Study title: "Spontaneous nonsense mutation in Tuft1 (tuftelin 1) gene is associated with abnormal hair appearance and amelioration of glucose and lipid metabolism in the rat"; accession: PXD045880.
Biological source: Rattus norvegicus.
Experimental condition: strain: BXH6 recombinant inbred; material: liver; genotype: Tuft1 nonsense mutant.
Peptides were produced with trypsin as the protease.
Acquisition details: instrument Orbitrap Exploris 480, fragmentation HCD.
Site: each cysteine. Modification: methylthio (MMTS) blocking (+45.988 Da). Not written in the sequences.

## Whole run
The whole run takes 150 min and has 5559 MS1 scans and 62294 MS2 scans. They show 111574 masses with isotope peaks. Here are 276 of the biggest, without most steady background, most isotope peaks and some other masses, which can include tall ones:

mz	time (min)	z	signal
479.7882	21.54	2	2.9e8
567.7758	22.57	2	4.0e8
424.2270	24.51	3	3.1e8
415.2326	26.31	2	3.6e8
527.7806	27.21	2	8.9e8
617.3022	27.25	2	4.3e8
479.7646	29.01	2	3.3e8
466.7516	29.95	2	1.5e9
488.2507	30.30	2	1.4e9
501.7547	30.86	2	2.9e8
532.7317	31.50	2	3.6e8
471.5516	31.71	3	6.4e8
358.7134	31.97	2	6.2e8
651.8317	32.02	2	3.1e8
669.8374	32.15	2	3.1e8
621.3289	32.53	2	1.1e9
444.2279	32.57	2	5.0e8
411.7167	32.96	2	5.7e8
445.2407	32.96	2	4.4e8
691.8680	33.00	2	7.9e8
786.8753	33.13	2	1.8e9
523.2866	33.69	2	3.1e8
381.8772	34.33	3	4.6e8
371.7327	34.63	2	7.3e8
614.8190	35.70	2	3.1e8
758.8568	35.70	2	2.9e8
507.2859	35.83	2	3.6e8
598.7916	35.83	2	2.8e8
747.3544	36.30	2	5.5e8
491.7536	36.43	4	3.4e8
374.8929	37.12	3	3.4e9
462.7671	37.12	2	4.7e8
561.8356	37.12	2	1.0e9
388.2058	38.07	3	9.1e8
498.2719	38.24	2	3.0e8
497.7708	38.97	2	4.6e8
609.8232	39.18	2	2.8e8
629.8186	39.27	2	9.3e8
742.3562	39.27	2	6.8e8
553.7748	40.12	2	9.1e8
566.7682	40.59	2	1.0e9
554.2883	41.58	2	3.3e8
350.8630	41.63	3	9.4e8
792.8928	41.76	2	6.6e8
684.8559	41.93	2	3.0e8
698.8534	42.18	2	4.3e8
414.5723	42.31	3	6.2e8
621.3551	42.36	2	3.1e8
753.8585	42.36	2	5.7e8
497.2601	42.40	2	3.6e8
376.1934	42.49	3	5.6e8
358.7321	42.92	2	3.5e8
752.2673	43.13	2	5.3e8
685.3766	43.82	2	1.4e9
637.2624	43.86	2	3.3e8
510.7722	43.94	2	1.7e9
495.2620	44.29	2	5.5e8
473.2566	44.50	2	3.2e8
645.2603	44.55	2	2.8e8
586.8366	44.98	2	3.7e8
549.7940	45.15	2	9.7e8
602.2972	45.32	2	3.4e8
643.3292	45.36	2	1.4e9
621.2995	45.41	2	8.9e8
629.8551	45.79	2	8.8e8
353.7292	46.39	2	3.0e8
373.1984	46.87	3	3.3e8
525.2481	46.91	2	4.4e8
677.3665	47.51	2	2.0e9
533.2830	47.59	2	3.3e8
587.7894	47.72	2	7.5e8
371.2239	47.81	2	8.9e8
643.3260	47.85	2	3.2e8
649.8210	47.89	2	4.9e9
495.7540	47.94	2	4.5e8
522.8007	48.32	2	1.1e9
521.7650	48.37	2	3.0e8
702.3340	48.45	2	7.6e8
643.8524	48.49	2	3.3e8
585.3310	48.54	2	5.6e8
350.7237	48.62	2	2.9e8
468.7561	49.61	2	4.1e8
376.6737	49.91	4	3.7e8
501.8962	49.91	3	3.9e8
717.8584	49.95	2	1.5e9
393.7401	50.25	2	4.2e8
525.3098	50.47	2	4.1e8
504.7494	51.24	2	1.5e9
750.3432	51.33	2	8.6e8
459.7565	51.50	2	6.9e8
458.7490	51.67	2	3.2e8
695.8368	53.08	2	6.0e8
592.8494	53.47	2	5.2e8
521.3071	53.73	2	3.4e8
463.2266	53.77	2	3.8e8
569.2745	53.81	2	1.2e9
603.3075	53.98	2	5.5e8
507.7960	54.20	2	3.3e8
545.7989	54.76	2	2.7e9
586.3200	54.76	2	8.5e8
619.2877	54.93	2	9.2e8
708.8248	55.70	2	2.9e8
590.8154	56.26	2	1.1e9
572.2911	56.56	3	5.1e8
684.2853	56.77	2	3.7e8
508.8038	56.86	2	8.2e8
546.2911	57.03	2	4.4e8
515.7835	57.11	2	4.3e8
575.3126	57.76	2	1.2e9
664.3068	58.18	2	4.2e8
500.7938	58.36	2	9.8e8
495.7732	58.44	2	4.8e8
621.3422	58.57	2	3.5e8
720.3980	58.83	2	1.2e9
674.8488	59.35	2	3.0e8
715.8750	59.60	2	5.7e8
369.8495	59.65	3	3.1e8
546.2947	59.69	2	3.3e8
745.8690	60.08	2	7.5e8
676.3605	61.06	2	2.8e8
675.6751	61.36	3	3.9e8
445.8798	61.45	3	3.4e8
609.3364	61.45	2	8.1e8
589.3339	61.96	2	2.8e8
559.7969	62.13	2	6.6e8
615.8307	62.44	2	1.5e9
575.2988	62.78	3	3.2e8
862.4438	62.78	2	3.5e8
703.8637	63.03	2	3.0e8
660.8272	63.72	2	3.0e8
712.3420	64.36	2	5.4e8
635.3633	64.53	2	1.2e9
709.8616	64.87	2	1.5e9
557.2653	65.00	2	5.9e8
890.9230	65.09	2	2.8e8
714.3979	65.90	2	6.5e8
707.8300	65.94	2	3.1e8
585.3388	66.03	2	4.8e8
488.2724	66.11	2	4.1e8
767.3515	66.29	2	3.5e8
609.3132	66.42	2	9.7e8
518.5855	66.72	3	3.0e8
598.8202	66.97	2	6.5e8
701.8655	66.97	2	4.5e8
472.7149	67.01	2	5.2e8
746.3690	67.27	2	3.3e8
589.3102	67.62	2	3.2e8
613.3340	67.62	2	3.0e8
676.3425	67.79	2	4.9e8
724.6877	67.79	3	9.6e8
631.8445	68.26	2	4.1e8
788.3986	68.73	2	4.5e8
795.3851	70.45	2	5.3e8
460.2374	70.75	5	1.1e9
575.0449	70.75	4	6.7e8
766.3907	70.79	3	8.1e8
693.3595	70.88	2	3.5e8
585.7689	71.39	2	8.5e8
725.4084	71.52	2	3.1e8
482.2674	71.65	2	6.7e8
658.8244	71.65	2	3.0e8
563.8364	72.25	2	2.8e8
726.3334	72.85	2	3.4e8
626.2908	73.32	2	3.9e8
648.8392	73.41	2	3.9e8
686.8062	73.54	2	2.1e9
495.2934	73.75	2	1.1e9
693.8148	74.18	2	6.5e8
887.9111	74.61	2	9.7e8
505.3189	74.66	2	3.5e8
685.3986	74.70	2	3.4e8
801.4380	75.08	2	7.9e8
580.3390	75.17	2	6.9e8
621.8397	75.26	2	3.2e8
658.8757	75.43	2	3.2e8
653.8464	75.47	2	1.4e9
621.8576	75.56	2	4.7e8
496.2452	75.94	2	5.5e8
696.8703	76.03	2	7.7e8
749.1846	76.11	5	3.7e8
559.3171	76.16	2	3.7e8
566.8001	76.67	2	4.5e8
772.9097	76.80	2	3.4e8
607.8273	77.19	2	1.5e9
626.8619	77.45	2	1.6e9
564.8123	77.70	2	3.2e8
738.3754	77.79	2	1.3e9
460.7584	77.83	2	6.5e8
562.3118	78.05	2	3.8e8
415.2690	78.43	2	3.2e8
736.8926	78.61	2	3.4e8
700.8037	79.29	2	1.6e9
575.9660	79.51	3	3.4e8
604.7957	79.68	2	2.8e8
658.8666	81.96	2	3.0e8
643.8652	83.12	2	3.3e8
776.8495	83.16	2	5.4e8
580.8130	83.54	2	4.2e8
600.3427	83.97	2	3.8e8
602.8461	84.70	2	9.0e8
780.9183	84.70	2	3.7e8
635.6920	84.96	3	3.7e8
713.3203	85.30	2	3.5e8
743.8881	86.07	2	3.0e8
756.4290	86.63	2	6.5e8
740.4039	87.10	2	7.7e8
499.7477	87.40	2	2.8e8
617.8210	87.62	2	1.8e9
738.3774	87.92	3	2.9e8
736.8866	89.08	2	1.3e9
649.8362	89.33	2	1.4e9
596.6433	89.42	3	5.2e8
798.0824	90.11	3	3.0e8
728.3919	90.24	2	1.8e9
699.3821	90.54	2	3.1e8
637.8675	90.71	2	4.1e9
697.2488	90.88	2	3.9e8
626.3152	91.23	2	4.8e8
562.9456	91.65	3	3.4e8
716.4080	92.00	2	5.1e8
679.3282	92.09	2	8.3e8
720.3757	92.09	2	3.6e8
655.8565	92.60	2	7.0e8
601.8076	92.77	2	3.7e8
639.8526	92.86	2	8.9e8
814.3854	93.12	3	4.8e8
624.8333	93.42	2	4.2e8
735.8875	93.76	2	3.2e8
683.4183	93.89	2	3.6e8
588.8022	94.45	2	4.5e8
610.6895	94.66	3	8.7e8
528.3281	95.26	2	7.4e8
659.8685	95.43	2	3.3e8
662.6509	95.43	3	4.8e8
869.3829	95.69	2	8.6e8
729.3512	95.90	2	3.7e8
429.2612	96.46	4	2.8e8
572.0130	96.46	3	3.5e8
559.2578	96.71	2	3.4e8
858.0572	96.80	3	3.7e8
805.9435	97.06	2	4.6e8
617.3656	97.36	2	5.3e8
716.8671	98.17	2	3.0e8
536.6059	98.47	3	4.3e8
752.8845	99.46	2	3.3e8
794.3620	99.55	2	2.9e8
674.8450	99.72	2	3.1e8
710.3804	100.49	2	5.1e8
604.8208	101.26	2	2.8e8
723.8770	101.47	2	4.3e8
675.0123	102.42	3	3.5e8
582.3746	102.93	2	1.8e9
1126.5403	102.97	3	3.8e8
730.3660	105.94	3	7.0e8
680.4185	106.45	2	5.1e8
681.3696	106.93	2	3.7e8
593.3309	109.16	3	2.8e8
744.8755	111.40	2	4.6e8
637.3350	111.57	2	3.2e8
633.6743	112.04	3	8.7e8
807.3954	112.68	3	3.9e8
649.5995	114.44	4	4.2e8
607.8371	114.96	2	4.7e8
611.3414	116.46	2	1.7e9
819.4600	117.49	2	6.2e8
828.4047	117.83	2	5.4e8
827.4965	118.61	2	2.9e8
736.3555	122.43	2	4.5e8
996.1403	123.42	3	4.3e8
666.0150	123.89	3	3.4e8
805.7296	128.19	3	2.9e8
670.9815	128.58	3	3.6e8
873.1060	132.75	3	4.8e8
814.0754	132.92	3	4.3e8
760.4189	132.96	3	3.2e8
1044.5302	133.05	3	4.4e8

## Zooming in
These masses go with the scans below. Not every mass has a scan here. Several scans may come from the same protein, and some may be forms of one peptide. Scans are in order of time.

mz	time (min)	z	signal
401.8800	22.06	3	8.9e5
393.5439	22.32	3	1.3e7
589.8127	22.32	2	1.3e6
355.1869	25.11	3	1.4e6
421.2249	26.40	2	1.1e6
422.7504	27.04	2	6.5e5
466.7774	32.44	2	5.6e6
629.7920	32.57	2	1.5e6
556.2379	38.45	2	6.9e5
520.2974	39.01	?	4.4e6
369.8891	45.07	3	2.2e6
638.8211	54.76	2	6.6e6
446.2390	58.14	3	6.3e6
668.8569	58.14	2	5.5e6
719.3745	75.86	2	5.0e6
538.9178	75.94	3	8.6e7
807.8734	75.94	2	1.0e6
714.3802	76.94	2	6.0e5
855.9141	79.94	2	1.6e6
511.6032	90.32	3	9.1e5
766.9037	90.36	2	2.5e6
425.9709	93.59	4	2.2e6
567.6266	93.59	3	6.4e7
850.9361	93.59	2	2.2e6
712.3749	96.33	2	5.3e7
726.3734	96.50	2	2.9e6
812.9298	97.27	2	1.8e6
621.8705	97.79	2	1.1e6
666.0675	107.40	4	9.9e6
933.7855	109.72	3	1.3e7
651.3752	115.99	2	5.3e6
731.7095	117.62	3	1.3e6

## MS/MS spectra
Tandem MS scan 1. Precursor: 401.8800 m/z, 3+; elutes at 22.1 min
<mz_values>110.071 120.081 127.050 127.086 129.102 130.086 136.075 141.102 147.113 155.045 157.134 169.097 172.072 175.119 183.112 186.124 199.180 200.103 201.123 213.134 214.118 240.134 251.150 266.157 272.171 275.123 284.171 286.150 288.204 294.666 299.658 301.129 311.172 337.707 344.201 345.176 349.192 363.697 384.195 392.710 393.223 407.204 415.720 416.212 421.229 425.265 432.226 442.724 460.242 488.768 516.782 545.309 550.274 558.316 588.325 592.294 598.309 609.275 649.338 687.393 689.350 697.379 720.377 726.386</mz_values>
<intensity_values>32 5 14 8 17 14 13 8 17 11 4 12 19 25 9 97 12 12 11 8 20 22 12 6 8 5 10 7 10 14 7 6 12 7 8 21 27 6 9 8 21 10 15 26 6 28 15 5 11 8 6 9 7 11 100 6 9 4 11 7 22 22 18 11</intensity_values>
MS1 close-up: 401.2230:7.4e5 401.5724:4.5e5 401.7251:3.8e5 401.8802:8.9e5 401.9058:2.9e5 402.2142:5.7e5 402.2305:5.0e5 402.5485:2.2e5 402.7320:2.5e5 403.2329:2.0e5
Proposed sequence: GNLAQAVEHHK
Match confidence: 99%
Protein: Golgin B1 (Golgb1, G3V6A8)
Annotation:
110.07 → imm(H)
129.10 → y1-H2O
130.09 → y1-NH3
147.11 → y1
155.05 → b2-NH3
172.07 → b2
284.17 → y2
415.72 → y7-H2O++
416.21 → y7-NH3++
421.23 → y3
460.24 → y8++
516.78 → y9++
550.27 → y4
649.34 → y5
720.38 → y6

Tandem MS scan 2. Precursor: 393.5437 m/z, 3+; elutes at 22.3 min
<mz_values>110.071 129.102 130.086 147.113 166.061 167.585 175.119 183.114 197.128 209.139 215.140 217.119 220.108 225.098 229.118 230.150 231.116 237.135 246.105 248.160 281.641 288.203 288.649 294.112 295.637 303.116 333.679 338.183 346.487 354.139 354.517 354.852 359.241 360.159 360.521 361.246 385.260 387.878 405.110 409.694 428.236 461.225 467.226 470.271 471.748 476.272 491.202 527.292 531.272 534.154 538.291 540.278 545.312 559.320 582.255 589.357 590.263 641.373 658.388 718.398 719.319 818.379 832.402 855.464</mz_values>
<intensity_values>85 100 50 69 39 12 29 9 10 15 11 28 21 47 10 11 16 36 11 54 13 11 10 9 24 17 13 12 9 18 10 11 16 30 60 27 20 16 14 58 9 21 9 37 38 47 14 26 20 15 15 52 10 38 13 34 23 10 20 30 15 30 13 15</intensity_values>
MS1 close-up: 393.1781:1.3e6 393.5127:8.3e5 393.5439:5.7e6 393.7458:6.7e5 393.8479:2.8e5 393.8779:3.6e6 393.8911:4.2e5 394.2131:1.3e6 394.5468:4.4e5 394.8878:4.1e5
Proposed sequence: VHSHEIDLTK
Match confidence: 99%
Protein: Phospholipid-transporting ATPase (Atp11c, D3ZFC5)
Annotation:
110.07 → imm(H)
129.10 → y1-H2O
130.09 → y1-NH3
147.11 → y1
197.13 → int(LT-H2O)
209.14 → a2
215.14 → int(LT)
225.10 → int(HS)
229.12 → int(ID)
230.15 → y2-H2O
231.12 → b4++
237.14 → b2
248.16 → y2
295.64 → b5++
354.14 → int(SHE)
360.52 → y9+++
361.25 → y3
409.69 → b7++
428.24 → y7++
461.23 → b4
467.23 → int(SHEI)
471.75 → y8++
476.27 → y4
491.20 → int(HSHE)
531.27 → y9-H2O++
540.28 → y9++
589.36 → y5
590.26 → b5
718.40 → y6
818.38 → b7
855.46 → y7

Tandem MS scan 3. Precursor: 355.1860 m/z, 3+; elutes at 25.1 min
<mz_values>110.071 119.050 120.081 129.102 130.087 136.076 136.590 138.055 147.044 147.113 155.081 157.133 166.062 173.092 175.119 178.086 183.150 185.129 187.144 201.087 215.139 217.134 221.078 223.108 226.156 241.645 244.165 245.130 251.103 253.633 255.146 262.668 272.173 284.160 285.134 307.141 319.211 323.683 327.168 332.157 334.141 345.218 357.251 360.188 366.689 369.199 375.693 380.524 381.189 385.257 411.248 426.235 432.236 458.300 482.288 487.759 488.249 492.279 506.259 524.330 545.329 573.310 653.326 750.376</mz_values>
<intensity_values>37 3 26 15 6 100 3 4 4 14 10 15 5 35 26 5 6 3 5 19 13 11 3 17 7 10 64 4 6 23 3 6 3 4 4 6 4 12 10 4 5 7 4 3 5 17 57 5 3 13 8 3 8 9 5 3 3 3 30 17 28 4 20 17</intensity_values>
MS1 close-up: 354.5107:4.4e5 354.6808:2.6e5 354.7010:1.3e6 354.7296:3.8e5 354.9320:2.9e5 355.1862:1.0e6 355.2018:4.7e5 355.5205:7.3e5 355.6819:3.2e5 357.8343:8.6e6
Proposed sequence: AELPFHGHR
Match confidence: 99%
Protein: Haloacid dehalogenase-like hydrolase domain-containing 5 (Hdhd5, A0A8I6A520)
Annotation:
110.07 → imm(H)
120.08 → imm(F)
173.09 → a2
175.12 → y1
201.09 → b2
253.63 → y4++
327.17 → y5++
369.20 → y3
375.69 → y6++
432.24 → y7++
488.25 → y4-H2O
506.26 → y4
653.33 → y5
750.38 → y6

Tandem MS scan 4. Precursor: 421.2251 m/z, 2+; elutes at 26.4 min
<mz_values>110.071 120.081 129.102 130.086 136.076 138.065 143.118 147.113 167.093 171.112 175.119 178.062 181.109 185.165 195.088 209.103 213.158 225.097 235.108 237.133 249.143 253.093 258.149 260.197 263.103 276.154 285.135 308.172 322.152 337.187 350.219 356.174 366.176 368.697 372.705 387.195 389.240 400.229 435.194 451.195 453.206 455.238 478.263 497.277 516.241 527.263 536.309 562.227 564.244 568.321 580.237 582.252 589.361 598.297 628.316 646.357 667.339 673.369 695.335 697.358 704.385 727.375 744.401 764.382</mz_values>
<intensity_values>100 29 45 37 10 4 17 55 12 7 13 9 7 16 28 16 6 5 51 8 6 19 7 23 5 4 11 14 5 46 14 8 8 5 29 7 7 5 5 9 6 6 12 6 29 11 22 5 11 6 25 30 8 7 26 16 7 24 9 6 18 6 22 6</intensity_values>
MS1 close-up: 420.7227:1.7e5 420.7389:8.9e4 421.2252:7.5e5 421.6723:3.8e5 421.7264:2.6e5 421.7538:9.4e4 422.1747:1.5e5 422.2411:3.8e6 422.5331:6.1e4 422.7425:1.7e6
Proposed sequence: HDLSELK
Match confidence: 99%
Protein: Golgin B1 (Golgb1, G3V6A8)
Annotation:
110.07 → imm(H)
129.10 → y1-H2O
130.09 → y1-NH3
147.11 → y1
225.10 → a2
253.09 → b2
260.20 → y2
366.18 → b3
389.24 → y3
435.19 → b4-H2O
453.21 → b4
564.24 → b5-H2O
582.25 → b5
589.36 → y5
667.34 → a6
695.34 → b6
704.39 → y6

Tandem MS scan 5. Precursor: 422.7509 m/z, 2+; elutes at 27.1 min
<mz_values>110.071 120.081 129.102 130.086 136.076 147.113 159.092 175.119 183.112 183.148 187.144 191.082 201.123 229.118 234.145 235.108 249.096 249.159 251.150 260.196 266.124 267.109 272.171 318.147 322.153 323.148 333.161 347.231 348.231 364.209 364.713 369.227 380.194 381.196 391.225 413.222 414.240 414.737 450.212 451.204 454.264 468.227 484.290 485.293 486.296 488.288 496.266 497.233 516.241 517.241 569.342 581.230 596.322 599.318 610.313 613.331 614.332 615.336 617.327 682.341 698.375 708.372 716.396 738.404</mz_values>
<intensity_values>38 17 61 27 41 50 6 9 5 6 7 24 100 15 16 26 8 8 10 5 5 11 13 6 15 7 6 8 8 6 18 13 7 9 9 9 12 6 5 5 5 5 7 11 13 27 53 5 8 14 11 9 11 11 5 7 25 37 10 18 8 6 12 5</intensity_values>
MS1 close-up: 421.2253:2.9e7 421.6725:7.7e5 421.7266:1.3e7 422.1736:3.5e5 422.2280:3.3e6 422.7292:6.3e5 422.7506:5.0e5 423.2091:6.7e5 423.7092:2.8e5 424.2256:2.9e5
Proposed sequence: KVEPPFK
Match confidence: 75%
Close rivals: KIDNQVK (prob. 5%)
Annotation (top candidate):
120.08 → imm(F)
129.10 → y1-H2O
130.09 → y1-NH3
147.11 → y1
414.24 → prec-NH3++
454.26 → b4
488.29 → y4
599.32 → y5-H2O
617.33 → y5
698.38 → b6
716.40 → y6

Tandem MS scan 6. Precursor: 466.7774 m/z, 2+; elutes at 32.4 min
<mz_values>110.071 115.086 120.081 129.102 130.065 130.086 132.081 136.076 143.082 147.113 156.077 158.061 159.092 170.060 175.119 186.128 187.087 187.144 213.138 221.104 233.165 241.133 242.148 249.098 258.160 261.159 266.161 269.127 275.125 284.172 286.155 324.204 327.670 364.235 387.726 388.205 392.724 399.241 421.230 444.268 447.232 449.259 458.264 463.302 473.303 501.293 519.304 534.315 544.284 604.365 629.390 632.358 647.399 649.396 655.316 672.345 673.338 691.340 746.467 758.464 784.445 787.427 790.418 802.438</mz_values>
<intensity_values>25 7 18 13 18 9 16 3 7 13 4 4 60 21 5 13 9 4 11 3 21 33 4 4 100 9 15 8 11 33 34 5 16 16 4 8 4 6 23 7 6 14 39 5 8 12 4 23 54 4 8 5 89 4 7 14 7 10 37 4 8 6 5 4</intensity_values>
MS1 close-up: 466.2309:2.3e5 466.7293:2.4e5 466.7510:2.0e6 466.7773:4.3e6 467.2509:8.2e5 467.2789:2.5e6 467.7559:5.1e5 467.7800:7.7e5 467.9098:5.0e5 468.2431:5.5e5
Proposed sequence: KNRLHHK
Match confidence: 90%
Protein: RING-type E3 ubiquitin transferase (Marchf8, A0A0U1RS36)
Annotation:
110.07 → imm(H)
129.10 → y1-H2O
130.09 → y1-NH3
147.11 → y1
266.16 → y2-H2O
284.17 → y2
421.23 → y3
458.26 → prec-NH3++
534.32 → y4
632.36 → b5-NH3
787.43 → y6-NH3

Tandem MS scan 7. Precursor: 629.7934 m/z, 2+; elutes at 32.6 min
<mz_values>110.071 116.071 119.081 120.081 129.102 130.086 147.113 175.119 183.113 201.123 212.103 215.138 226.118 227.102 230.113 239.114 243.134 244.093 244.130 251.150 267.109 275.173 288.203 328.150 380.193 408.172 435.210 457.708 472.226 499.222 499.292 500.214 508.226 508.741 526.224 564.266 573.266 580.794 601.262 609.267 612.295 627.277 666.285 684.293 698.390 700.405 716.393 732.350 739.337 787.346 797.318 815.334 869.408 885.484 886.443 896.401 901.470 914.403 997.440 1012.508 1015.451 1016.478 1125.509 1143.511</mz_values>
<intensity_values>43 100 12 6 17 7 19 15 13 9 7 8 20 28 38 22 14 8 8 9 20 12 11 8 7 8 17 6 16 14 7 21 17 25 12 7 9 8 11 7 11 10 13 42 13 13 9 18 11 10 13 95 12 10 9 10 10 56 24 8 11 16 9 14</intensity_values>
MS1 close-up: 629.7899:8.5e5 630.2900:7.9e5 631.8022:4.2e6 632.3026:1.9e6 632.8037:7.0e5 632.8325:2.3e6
Proposed sequence: THSEATGMVTQP
Match confidence: 99%
Protein: Serine protease hepsin (Hpn, Q05511)
Annotation:
110.07 → imm(H)
116.07 → y1
183.11 → int(VT-H2O)
201.12 → int(VT)
212.10 → int(TQ-H2O)
226.12 → y2-H2O
227.10 → y2-NH3
230.11 → int(TQ)
239.11 → b2
244.13 → y2
328.15 → y3-NH3
408.17 → b8++
457.71 → b9++
499.22 → b10-H2O++
508.23 → b10++
526.22 → b5
609.27 → b6-H2O
627.28 → b6
666.29 → b7-H2O
684.29 → b7
787.35 → a8
797.32 → b8-H2O
815.33 → b8
896.40 → b9-H2O
914.40 → b9
997.44 → b10-H2O
1015.45 → b10
1125.51 → b11-H2O
1143.51 → b11

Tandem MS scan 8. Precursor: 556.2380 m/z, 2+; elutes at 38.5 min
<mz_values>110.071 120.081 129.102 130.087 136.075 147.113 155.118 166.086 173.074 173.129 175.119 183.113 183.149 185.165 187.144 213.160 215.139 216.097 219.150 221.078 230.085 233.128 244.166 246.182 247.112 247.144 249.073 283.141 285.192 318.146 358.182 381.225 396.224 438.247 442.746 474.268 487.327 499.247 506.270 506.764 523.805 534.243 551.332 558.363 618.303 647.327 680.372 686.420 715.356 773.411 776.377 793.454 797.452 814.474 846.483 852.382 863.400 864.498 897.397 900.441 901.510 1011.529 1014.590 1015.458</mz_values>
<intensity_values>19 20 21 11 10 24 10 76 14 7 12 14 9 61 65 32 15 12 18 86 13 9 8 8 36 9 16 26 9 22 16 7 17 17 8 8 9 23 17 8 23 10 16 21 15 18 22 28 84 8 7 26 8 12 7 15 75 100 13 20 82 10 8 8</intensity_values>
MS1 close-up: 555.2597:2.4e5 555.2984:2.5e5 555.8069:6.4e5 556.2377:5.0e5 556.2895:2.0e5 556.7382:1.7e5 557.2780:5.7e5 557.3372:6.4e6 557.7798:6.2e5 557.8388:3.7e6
Proposed sequence: CVSELEEEK
Match confidence: 99%
Protein: Golgin B1 (Golgb1, G3V6A8)
Annotation:
129.10 → y1-H2O
130.09 → y1-NH3
147.11 → y1
221.08 → a2
249.07 → b2
534.24 → y4
647.33 → y5
863.40 → y7

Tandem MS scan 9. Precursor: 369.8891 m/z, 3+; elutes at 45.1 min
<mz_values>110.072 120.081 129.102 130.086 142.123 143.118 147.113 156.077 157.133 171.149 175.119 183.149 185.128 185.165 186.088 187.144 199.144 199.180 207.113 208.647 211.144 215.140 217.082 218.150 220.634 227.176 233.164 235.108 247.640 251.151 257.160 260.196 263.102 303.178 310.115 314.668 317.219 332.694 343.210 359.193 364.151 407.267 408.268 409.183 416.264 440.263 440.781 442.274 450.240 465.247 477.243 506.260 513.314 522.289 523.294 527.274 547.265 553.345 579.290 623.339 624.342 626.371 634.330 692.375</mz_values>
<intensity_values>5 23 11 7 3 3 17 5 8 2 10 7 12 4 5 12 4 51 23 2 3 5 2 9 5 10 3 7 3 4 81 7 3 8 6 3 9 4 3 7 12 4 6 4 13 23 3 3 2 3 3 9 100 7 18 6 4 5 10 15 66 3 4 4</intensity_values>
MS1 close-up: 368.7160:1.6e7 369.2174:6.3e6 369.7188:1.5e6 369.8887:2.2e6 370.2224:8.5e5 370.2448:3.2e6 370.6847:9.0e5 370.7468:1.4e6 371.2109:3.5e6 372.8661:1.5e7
Proposed sequence: GDHVIGIVVAK
Match confidence: 90%
Protein: Ribosomal RNA-processing protein 40 (Exosc3, D3ZT51)
Annotation:
110.07 → imm(H)
129.10 → y1-H2O
130.09 → y1-NH3
147.11 → y1
208.65 → y4++
218.15 → y2
310.12 → b3
317.22 → y3
409.18 → b4
579.29 → b6
692.38 → b7

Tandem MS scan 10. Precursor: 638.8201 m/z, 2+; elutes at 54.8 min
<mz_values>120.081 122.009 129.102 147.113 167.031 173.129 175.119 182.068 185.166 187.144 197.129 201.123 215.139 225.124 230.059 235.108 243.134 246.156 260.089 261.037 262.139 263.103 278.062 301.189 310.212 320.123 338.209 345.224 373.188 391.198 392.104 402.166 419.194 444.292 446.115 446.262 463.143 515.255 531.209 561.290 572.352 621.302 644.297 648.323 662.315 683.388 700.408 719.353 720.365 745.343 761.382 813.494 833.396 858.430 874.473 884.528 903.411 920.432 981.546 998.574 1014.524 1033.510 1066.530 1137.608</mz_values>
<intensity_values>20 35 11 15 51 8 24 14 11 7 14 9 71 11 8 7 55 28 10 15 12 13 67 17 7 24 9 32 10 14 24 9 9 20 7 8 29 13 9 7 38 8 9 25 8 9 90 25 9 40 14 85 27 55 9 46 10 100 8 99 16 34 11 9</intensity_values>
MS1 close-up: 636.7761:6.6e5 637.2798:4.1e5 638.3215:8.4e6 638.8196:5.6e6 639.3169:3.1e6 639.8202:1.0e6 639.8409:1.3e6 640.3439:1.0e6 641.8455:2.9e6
Proposed sequence: FDGVLTEGEGPR
Match confidence: 90%
Protein: ERO1-like protein alpha (Ero1a, Q8R4A1)
Annotation:
120.08 → imm(F)
175.12 → y1
235.11 → a2
263.10 → b2
320.12 → b3
391.20 → a4
419.19 → b4
515.26 → y5
644.30 → y6
745.34 → y7
858.43 → y8
1014.52 → y10
Likely co-fragmented peptide: CQNALQQVVAR (2+), giving y2 246.16, b2 278.06, y3 345.22, b3 392.10, y4 444.29, b4 463.14, y5 572.35, y6 700.41, y7 813.49, y8 884.53, y9 998.57

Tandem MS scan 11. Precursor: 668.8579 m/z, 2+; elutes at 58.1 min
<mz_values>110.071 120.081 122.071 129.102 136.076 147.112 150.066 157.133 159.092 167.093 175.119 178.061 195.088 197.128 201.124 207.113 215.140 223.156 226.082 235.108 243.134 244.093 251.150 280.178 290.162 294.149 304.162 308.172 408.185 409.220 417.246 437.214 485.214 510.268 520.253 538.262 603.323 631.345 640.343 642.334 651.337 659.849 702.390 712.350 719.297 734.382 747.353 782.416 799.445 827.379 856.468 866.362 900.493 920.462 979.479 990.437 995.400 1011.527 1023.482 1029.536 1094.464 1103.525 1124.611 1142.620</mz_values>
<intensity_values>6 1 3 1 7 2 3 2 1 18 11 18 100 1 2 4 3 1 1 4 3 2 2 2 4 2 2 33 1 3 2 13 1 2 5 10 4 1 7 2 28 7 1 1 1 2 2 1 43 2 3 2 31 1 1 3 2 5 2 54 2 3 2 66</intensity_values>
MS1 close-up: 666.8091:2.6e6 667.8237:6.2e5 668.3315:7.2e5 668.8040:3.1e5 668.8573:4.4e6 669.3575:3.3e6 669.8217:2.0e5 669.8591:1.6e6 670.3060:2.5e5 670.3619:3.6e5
Proposed sequence: GHLETPVWIER
Match confidence: 99%
Protein: Glucosidase II alpha subunit (Ganab, D3ZAN3)
Annotation:
110.07 → imm(H)
159.09 → imm(W)
167.09 → a2
175.12 → y1
195.09 → b2
197.13 → int(PV)
215.14 → int(LE-CO)
223.16 → int(HL-CO)
243.13 → int(LE)
251.15 → int(HL)
280.18 → a3
290.16 → b3-H2O
304.16 → y2
308.17 → b3
409.22 → a4
417.25 → y3
437.21 → b4
510.27 → a5
520.25 → b5-H2O
538.26 → b5
603.32 → y4
640.34 → y10++
659.85 → prec-H2O++
702.39 → y5
734.38 → b7
782.42 → y6-NH3
799.45 → y6
900.49 → y7
920.46 → b8
1011.53 → y8-H2O
1029.54 → y8
1124.61 → y9-H2O
1142.62 → y9

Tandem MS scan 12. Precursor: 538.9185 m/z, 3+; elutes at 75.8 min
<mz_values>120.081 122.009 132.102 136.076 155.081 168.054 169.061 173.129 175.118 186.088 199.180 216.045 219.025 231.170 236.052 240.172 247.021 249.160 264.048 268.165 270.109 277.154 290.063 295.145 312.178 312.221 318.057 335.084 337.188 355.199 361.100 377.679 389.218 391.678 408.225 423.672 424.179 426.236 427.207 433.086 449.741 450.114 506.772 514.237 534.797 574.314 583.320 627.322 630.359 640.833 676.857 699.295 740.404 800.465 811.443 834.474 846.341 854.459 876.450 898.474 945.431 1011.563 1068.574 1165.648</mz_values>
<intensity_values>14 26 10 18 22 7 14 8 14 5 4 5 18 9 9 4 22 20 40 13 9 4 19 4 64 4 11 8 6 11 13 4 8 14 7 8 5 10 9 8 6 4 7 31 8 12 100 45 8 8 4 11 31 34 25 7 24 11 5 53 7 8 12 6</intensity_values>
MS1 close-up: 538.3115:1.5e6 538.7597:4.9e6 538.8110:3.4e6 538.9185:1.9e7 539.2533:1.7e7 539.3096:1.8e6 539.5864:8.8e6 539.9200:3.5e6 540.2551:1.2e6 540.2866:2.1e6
Proposed sequence: CNADPGLSALLSDHR
Match confidence: 99%
Protein: Hemopexin (Hpx, P20059)
Annotation:
122.01 → a1
155.08 → int(PG)
175.12 → y1
186.09 → int(NA)
236.05 → a2
247.02 → b2-NH3
264.05 → b2
268.17 → int(PGL)
270.11 → int(DPG)
312.18 → y2
318.06 → b3-NH3
335.08 → b3
355.20 → int(PGLS)
426.24 → int(PGLSA)
427.21 → y3
433.09 → b4-NH3
449.74 → y8++
450.11 → b4
514.24 → y4
534.80 → y10++
574.31 → y11-H2O++
583.32 → y11++
627.32 → y5
640.83 → y12++
740.40 → y6
811.44 → y7
898.47 → y8
1011.56 → y9
1068.57 → y10

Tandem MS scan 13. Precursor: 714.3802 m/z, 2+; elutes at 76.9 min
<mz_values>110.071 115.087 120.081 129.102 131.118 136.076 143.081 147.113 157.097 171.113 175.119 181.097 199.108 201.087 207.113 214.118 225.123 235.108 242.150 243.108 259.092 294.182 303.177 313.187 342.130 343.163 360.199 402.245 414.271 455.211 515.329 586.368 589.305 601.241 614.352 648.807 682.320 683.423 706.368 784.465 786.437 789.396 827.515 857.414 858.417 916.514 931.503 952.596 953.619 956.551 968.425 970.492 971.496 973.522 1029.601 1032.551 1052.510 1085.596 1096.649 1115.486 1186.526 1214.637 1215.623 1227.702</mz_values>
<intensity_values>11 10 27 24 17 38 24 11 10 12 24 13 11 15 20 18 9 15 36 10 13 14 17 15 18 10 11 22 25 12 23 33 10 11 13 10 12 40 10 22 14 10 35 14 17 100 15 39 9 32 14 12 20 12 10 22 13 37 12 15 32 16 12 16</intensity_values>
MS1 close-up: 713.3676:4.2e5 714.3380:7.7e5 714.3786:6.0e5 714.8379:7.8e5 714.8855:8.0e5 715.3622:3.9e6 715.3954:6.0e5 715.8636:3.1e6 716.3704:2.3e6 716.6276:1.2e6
Proposed sequence: AAAEEELQALVQR
Match confidence: 99%
Protein: Golgin B1 (Golgb1, G3V6A8)
Annotation:
115.09 → a2
143.08 → b2
175.12 → y1
214.12 → b3
303.18 → y2
313.19 → int(LQA)
343.16 → b4
402.25 → y3
515.33 → y4
586.37 → y5
601.24 → b6
827.52 → y7
956.55 → y8
1085.60 → y9
1214.64 → y10

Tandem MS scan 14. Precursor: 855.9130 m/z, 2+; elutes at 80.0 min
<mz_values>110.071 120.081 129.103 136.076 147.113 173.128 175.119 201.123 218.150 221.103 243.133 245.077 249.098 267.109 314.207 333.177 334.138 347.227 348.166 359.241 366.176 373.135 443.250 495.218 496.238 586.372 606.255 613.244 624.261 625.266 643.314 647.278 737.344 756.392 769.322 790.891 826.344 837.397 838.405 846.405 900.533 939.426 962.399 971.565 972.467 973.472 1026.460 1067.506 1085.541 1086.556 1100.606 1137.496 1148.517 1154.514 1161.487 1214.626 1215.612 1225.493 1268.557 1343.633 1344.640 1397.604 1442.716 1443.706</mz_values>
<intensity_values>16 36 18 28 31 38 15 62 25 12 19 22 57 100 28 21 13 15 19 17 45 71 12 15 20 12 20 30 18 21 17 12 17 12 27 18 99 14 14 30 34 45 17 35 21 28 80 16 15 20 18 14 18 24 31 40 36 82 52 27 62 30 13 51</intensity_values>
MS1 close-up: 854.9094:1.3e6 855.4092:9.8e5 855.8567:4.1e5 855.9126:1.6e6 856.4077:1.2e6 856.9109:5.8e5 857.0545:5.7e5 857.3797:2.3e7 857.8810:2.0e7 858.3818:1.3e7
Proposed sequence: SLLENQSLGGSCESLK
Match confidence: 99%
Protein: Golgin B1 (Golgb1, G3V6A8)
Annotation:
129.10 → y1-H2O
147.11 → y1
173.13 → a2
201.12 → b2
314.21 → b3
347.23 → y3
443.25 → b4
625.27 → y5
769.32 → y7
826.34 → y8
939.43 → y9
1026.46 → y10
1137.50 → y11-NH3
1154.51 → y11
1268.56 → y12
1397.60 → y13
Likely co-fragmented peptide: EHVEEISELFYDAK (2+), giving y2 218.15, b2 267.11, y3 333.18, b3 366.18, b4 495.22, y4 496.24, b5 624.26, b6 737.34, y6 756.39, y8 972.47, y11 1343.63

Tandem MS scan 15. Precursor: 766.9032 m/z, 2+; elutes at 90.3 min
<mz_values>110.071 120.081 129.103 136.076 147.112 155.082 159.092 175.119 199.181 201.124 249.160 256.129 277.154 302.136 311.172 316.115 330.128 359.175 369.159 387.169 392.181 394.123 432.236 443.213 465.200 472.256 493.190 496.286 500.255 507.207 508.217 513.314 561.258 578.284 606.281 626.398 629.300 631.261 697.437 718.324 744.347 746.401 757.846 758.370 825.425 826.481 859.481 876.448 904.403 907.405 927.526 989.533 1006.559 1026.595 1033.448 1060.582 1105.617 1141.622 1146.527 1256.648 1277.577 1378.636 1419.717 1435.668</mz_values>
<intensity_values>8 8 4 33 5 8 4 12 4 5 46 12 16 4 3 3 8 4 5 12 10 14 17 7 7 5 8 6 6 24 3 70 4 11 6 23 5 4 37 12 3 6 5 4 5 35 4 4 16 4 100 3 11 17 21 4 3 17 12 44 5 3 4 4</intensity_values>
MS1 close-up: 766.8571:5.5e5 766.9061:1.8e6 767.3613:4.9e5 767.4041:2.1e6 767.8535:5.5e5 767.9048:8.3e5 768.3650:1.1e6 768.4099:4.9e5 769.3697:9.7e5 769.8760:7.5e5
Proposed sequence: LYDDVTEALPQLR
Match confidence: 99%
Protein: Probable proline--tRNA ligase, mitochondrial (Pars2, Q5M7W7)
Annotation:
136.08 → imm(Y)
175.12 → y1
201.12 → int(VT)
249.16 → a2
277.15 → b2
302.14 → int(TEA)
330.13 → int(DDV)
392.18 → b3
394.12 → int(YDD)
493.19 → int(YDDV)
496.29 → y4-NH3
507.21 → b4
513.31 → y4
578.28 → a5
606.28 → b5
626.40 → y5
697.44 → y6
826.48 → y7
907.41 → b8
927.53 → y8
1026.60 → y9
1141.62 → y10
1256.65 → y11
1419.72 → y12

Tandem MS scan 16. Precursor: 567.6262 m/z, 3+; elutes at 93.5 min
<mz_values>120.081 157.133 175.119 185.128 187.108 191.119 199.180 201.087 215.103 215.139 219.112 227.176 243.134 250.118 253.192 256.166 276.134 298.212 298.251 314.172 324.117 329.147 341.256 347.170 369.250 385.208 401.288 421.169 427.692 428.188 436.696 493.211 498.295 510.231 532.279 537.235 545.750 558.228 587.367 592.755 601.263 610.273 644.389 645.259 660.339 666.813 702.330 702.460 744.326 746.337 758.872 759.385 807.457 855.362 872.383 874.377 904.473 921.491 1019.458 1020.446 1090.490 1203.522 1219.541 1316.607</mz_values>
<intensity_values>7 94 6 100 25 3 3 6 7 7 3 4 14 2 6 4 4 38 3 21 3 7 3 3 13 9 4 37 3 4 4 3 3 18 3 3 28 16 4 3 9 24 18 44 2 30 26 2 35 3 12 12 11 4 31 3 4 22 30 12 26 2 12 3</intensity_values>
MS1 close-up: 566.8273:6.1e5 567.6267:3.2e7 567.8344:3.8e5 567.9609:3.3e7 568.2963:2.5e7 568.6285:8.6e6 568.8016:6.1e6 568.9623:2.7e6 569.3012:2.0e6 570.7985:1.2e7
Proposed sequence: ALLALEAFQVSHPCR
Match confidence: 99%
Protein: Maleylacetoacetate isomerase (Gstz1, P57113)
Annotation:
120.08 → imm(F)
157.13 → a2
175.12 → y1
185.13 → b2
187.11 → int(VS)
191.12 → int(AF-CO)
199.18 → int(LL-CO)
201.09 → int(EA)
215.14 → int(LE-CO)
219.11 → int(AF)
227.18 → int(LL)
243.13 → int(LE)
276.13 → int(FQ)
298.21 → b3
314.17 → int(ALE)
324.12 → y2
341.26 → a4
347.17 → int(AFQ)
369.25 → b4
385.21 → int(ALEA)
421.17 → y3
427.69 → y7-H2O++
428.19 → y7-NH3++
436.70 → y7++
510.23 → y8++
537.24 → y9-NH3++
545.75 → y9++
558.23 → y4
601.26 → y10-H2O++
610.27 → y10++
645.26 → y5
666.81 → y11++
702.33 → y12++
744.33 → y6
758.87 → y13++
855.36 → y7-NH3
872.38 → y7
1019.46 → y8
1090.49 → y9
1219.54 → y10
Likely co-fragmented peptide: DVNYGWLIR (2+), giving b2 215.10, b3 329.15, y3 401.29, y4 587.37, y5 644.39, y7 921.49

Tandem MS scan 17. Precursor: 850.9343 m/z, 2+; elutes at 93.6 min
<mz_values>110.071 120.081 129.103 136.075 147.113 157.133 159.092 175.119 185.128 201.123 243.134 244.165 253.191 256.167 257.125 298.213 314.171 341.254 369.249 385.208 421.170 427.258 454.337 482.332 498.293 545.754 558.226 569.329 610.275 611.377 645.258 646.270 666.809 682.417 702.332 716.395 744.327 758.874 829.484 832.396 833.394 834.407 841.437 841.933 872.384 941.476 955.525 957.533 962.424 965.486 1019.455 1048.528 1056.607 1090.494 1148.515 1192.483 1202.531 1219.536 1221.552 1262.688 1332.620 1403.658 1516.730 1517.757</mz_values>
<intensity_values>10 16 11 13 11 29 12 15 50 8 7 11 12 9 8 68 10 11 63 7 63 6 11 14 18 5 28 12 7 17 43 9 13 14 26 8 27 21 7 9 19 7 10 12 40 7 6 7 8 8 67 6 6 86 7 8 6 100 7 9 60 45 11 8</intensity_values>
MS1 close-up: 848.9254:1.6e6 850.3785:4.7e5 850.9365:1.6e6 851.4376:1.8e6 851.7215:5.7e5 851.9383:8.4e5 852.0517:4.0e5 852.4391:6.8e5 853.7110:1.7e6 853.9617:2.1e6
Same neutral mass as scan 16, at another charge and at about the same time. Shared peaks include scan 16's y8, y9, y9++, y10, y10++, y11++, y12++ and y13++.
Proposed sequence: ALLALEAFQVSHPCR
Match confidence: 99%
Protein: Maleylacetoacetate isomerase (Gstz1, P57113)
Annotation:
110.07 → imm(H)
120.08 → imm(F)
157.13 → a2
175.12 → y1
185.13 → b2
243.13 → int(LE)
298.21 → b3
314.17 → int(ALE)
341.25 → a4
369.25 → b4
385.21 → int(ALEA)
421.17 → y3
427.26 → int(LALE)
454.34 → a5
482.33 → b5
545.75 → y9++
558.23 → y4
610.28 → y10++
611.38 → b6
645.26 → y5
666.81 → y11++
682.42 → b7
702.33 → y12++
744.33 → y6
758.87 → y13++
829.48 → b8
841.93 → prec-H2O++
872.38 → y7
957.53 → b9
1019.46 → y8
1056.61 → b10
1090.49 → y9
1219.54 → y10
1262.69 → b12-H2O
1332.62 → y11
1403.66 → y12
1516.73 → y13

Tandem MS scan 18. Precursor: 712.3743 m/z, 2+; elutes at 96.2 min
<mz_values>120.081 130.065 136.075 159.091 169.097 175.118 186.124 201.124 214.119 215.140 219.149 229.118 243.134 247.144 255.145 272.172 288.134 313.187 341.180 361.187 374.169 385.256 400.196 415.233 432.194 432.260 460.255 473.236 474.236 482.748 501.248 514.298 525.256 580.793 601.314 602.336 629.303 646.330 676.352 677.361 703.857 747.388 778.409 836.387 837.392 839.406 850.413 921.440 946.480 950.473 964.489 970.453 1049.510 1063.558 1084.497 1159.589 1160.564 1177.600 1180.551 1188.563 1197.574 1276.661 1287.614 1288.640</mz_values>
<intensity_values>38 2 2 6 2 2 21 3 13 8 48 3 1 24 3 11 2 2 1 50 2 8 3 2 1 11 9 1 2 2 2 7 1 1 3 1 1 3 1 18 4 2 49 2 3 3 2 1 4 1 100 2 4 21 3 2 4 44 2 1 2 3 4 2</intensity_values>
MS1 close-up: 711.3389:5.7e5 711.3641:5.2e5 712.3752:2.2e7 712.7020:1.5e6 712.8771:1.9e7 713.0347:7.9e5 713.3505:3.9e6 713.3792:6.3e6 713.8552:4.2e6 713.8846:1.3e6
Proposed sequence: FVNVWTYELPR
Match confidence: 99%
Protein: UDP-glucuronosyltransferase 2B15 (Ugt2b15, P36511)
Annotation:
120.08 → imm(F)
136.08 → imm(Y)
159.09 → imm(W)
175.12 → y1
186.12 → int(VN-CO)
214.12 → int(VN)
215.14 → int(EL-CO)
219.15 → a2
243.13 → int(EL)
247.14 → b2
255.15 → y2-NH3
272.17 → y2
288.13 → int(WT)
313.19 → int(VNV)
361.19 → b3
385.26 → y3
400.20 → int(NVW)
432.26 → a4
460.26 → b4
474.24 → y7-NH3++
482.75 → y7++
501.25 → int(NVWT)
514.30 → y4
580.79 → y9-NH3++
629.30 → b5-NH3
646.33 → b5
677.36 → y5
703.86 → prec-NH3++
747.39 → b6
778.41 → y6
946.48 → y7-H2O
964.49 → y7
1063.56 → y8
1159.59 → y9-H2O
1160.56 → y9-NH3
1177.60 → y9
1276.66 → y10

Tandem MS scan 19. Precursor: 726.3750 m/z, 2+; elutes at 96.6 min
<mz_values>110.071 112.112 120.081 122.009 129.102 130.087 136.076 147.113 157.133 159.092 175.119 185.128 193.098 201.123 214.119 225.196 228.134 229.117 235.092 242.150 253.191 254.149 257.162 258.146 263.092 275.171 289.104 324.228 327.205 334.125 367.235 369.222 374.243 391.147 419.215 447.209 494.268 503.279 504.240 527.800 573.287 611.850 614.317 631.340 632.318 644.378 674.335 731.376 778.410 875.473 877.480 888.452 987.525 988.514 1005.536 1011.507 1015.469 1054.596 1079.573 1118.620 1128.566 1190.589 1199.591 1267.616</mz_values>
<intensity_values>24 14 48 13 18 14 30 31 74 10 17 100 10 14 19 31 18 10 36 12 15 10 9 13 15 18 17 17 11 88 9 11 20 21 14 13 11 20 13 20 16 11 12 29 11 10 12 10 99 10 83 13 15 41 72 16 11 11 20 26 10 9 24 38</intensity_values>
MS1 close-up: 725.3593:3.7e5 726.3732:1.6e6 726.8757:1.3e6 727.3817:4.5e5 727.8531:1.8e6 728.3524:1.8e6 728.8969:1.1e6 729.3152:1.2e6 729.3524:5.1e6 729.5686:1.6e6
Proposed sequence: ALCIQVFQEVQK
Match confidence: 99%
Protein: Small ribosomal subunit protein uS15m (Mrps15, Q5XI37)
Annotation:
120.08 → imm(F)
129.10 → y1-H2O
130.09 → y1-NH3
147.11 → y1
157.13 → a2
185.13 → b2
201.12 → int(EV-CO)
228.13 → int(QV)
229.12 → int(EV)
242.15 → int(IQ)
257.16 → y2-H2O
258.15 → y2-NH3
275.17 → y2
334.13 → b3
374.24 → y3
391.15 → int(CIQ)
419.22 → a4
447.21 → b4
494.27 → y8-H2O++
503.28 → y4
614.32 → y5-NH3
631.34 → y5
674.34 → b6
778.41 → y6
877.48 → y7
987.53 → y8-H2O
988.51 → y8-NH3
1005.54 → y8
1118.62 → y9
1267.62 → y10

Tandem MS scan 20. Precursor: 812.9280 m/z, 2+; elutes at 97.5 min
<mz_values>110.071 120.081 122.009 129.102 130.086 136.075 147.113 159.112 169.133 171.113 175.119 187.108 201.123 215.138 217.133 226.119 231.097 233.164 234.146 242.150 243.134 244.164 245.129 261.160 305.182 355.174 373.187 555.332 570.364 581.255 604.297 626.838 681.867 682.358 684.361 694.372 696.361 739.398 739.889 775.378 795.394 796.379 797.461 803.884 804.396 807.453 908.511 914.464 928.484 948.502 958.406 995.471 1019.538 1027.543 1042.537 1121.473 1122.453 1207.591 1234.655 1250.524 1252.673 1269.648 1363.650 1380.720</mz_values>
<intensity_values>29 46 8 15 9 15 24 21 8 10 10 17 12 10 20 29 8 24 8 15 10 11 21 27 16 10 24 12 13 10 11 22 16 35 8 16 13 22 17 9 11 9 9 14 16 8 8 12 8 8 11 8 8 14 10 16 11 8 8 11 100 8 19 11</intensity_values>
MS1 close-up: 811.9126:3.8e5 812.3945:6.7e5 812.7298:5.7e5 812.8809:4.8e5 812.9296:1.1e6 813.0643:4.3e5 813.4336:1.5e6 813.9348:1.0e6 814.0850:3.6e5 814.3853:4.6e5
Proposed sequence: FPQPLNMLEHLASK
Match confidence: 99%
Protein: Glucosidase II alpha subunit (Ganab, D3ZAN3)
Annotation:
110.07 → imm(H)
120.08 → imm(F)
129.10 → y1-H2O
130.09 → y1-NH3
147.11 → y1
215.14 → int(LE-CO)
217.13 → a2
226.12 → int(PQ)
234.15 → y2
243.13 → int(LE)
245.13 → b2
305.18 → y3
355.17 → b3-H2O
373.19 → b3
555.33 → y5
604.30 → b10++
626.84 → y11++
681.87 → y12-H2O++
682.36 → y12-NH3++
684.36 → y6
696.36 → b12++
739.40 → y13++
739.89 → b13++
797.46 → y7
928.48 → y8
1042.54 → y9
1207.59 → b10
1234.66 → y11-H2O
1252.67 → y11
1380.72 → y12

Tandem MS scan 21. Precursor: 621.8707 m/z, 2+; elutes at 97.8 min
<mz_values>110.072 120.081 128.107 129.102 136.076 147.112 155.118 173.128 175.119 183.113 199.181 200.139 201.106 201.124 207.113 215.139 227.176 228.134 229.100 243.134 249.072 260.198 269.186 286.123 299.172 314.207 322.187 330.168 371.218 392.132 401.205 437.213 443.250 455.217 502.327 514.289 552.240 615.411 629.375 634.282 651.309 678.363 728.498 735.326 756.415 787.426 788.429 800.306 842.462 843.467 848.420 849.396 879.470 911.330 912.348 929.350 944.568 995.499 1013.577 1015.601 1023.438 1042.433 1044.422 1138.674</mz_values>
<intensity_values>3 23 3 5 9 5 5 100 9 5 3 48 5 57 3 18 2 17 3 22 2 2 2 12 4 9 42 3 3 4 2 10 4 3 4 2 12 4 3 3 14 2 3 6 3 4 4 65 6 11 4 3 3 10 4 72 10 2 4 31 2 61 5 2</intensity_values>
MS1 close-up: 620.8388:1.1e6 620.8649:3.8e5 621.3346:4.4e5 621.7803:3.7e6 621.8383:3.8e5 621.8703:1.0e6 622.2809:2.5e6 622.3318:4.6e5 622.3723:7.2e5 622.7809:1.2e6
Proposed sequence: NIASEIILEIK
Match confidence: 99%
Protein: Endothelin-converting enzyme 1 (Ece1, P42893)
Annotation:
129.10 → y1-H2O
147.11 → y1
200.14 → a2
228.13 → b2
260.20 → y2
299.17 → b3
502.33 → y4
615.41 → y5
728.50 → y6
944.57 → y8
1015.60 → y9
Likely co-fragmented peptide: SIIECVDDFR (2+), giving y1 175.12, b2 201.12, b3 314.21, y2 322.19, y3 437.21, b4 443.25, y4 552.24, y5 651.31, y6 800.31, y7 929.35, y8 1042.43

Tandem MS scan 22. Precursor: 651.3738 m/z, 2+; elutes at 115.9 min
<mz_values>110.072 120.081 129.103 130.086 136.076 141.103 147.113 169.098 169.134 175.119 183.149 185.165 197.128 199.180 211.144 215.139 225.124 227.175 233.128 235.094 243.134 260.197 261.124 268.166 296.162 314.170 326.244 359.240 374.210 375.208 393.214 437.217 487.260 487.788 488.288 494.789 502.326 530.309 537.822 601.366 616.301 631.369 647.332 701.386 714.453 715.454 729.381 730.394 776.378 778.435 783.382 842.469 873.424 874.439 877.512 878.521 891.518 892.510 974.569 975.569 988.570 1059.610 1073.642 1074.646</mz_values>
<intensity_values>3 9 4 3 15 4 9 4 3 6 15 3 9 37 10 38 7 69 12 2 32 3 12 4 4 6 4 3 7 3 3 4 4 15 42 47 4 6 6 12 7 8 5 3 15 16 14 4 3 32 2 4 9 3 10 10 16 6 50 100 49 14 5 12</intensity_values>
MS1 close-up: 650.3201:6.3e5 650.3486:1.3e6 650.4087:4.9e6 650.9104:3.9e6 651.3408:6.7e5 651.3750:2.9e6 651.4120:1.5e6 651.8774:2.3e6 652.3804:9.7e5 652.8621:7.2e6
Proposed sequence: ELAPLFEELIK
Match confidence: 99%
Protein: Ragulator complex protein LAMTOR3 (Lamtor3, Q5U204)
Annotation:
120.08 → imm(F)
129.10 → y1-H2O
130.09 → y1-NH3
147.11 → y1
215.14 → a2
225.12 → b2-H2O
243.13 → b2
260.20 → y2
296.16 → b3-H2O
314.17 → b3
393.21 → b4-H2O
494.79 → y8++
502.33 → y4
530.31 → y9++
616.30 → int(PLFEE)
631.37 → y5
729.38 → int(PLFEEL)
778.44 → y6
891.52 → y7
988.57 → y8
1059.61 → y9

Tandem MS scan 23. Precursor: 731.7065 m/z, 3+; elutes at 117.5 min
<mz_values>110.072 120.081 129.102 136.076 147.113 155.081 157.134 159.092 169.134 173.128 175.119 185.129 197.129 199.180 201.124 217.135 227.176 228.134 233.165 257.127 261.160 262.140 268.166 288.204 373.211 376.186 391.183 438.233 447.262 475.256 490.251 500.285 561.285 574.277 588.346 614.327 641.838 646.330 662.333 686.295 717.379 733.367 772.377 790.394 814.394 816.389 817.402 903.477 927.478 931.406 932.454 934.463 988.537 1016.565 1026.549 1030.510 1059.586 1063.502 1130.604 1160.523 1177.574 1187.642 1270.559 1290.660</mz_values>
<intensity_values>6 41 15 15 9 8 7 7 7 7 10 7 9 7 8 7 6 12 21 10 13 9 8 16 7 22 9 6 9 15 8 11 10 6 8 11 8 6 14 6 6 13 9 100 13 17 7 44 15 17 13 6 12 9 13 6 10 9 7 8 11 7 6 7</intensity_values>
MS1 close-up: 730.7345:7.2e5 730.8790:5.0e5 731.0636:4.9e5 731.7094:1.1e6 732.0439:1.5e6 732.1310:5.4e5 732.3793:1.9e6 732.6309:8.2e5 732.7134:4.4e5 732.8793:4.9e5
Proposed sequence: IFDVIETNMNLIGATAVEDK
Match confidence: 99%
Protein: Phospholipid-transporting ATPase (Atp11c, D3ZFC5)
Annotation:
120.08 → imm(F)
129.10 → y1-H2O
147.11 → y1
199.18 → int(LI-CO)
227.18 → int(LI)
228.13 → int(NL)
233.17 → a2
261.16 → b2
262.14 → y2
376.19 → b3
391.18 → y3
447.26 → a4
475.26 → b4
490.25 → y4
561.29 → y5
588.35 → b5
662.33 → y6
717.38 → b6
733.37 → y7
772.38 → y8-H2O
790.39 → y8
903.48 → y9
1016.57 → y10
1063.50 → b9
1130.60 → y11
1160.52 → b10-NH3
1177.57 → b10
1290.66 → b11

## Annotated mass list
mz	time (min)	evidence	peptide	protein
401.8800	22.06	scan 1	GNLAQAVEHHK	Golgb1
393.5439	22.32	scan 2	VHSHEIDLTK	Atp11c
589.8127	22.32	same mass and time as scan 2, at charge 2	VHSHEIDLTK	Atp11c
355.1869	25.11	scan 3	AELPFHGHR	Hdhd5
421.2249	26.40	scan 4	HDLSELK	Golgb1
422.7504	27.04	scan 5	KVEPPFK (uncertain)	-
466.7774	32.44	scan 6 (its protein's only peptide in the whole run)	KNRLHHK	Marchf8 (rests on one peptide)
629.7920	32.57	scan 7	THSEATGMVTQP	Hpn
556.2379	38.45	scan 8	CVSELEEEK	Golgb1
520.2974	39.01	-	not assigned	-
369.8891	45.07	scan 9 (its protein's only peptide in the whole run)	GDHVIGIVVAK	Exosc3 (rests on one peptide)
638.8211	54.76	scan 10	FDGVLTEGEGPR	Ero1a
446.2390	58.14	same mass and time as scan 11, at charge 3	GHLETPVWIER	Ganab
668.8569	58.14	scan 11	GHLETPVWIER	Ganab
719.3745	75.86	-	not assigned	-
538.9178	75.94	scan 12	CNADPGLSALLSDHR	Hpx
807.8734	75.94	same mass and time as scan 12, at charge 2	CNADPGLSALLSDHR	Hpx
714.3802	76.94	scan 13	AAAEEELQALVQR	Golgb1
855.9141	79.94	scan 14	SLLENQSLGGSCESLK	Golgb1
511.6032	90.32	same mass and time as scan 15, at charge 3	LYDDVTEALPQLR	Pars2
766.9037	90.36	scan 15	LYDDVTEALPQLR	Pars2
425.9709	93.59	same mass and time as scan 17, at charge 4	ALLALEAFQVSHPCR	Gstz1
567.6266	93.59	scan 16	ALLALEAFQVSHPCR	Gstz1
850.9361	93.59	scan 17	ALLALEAFQVSHPCR	Gstz1
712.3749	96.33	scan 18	FVNVWTYELPR	Ugt2b15
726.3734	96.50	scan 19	ALCIQVFQEVQK	Mrps15
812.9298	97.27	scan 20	FPQPLNMLEHLASK	Ganab
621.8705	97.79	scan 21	NIASEIILEIK	Ece1
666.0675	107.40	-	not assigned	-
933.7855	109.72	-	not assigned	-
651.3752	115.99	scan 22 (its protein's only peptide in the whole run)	ELAPLFEELIK	Lamtor3 (rests on one peptide)
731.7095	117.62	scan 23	IFDVIETNMNLIGATAVEDK	Atp11c

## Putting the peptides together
- Scans 1, 4, 8, 13 and 14: 5 peptides of Golgin B1 (Golgb1, G3V6A8). These scans cover residues 1074-1086, 1536-1551, 1941-1949, 2038-2048 and 3117-3123 of its 3228 residues.
- Scans 2 and 23: 2 peptides of Phospholipid-transporting ATPase (Atp11c, D3ZFC5). These scans cover residues 573-582 and 632-651 of its 1151 residues.
- Scans 11 and 20: 2 peptides of Glucosidase II alpha subunit (Ganab, D3ZAN3). These scans cover residues 468-481 and 903-913 of its 966 residues.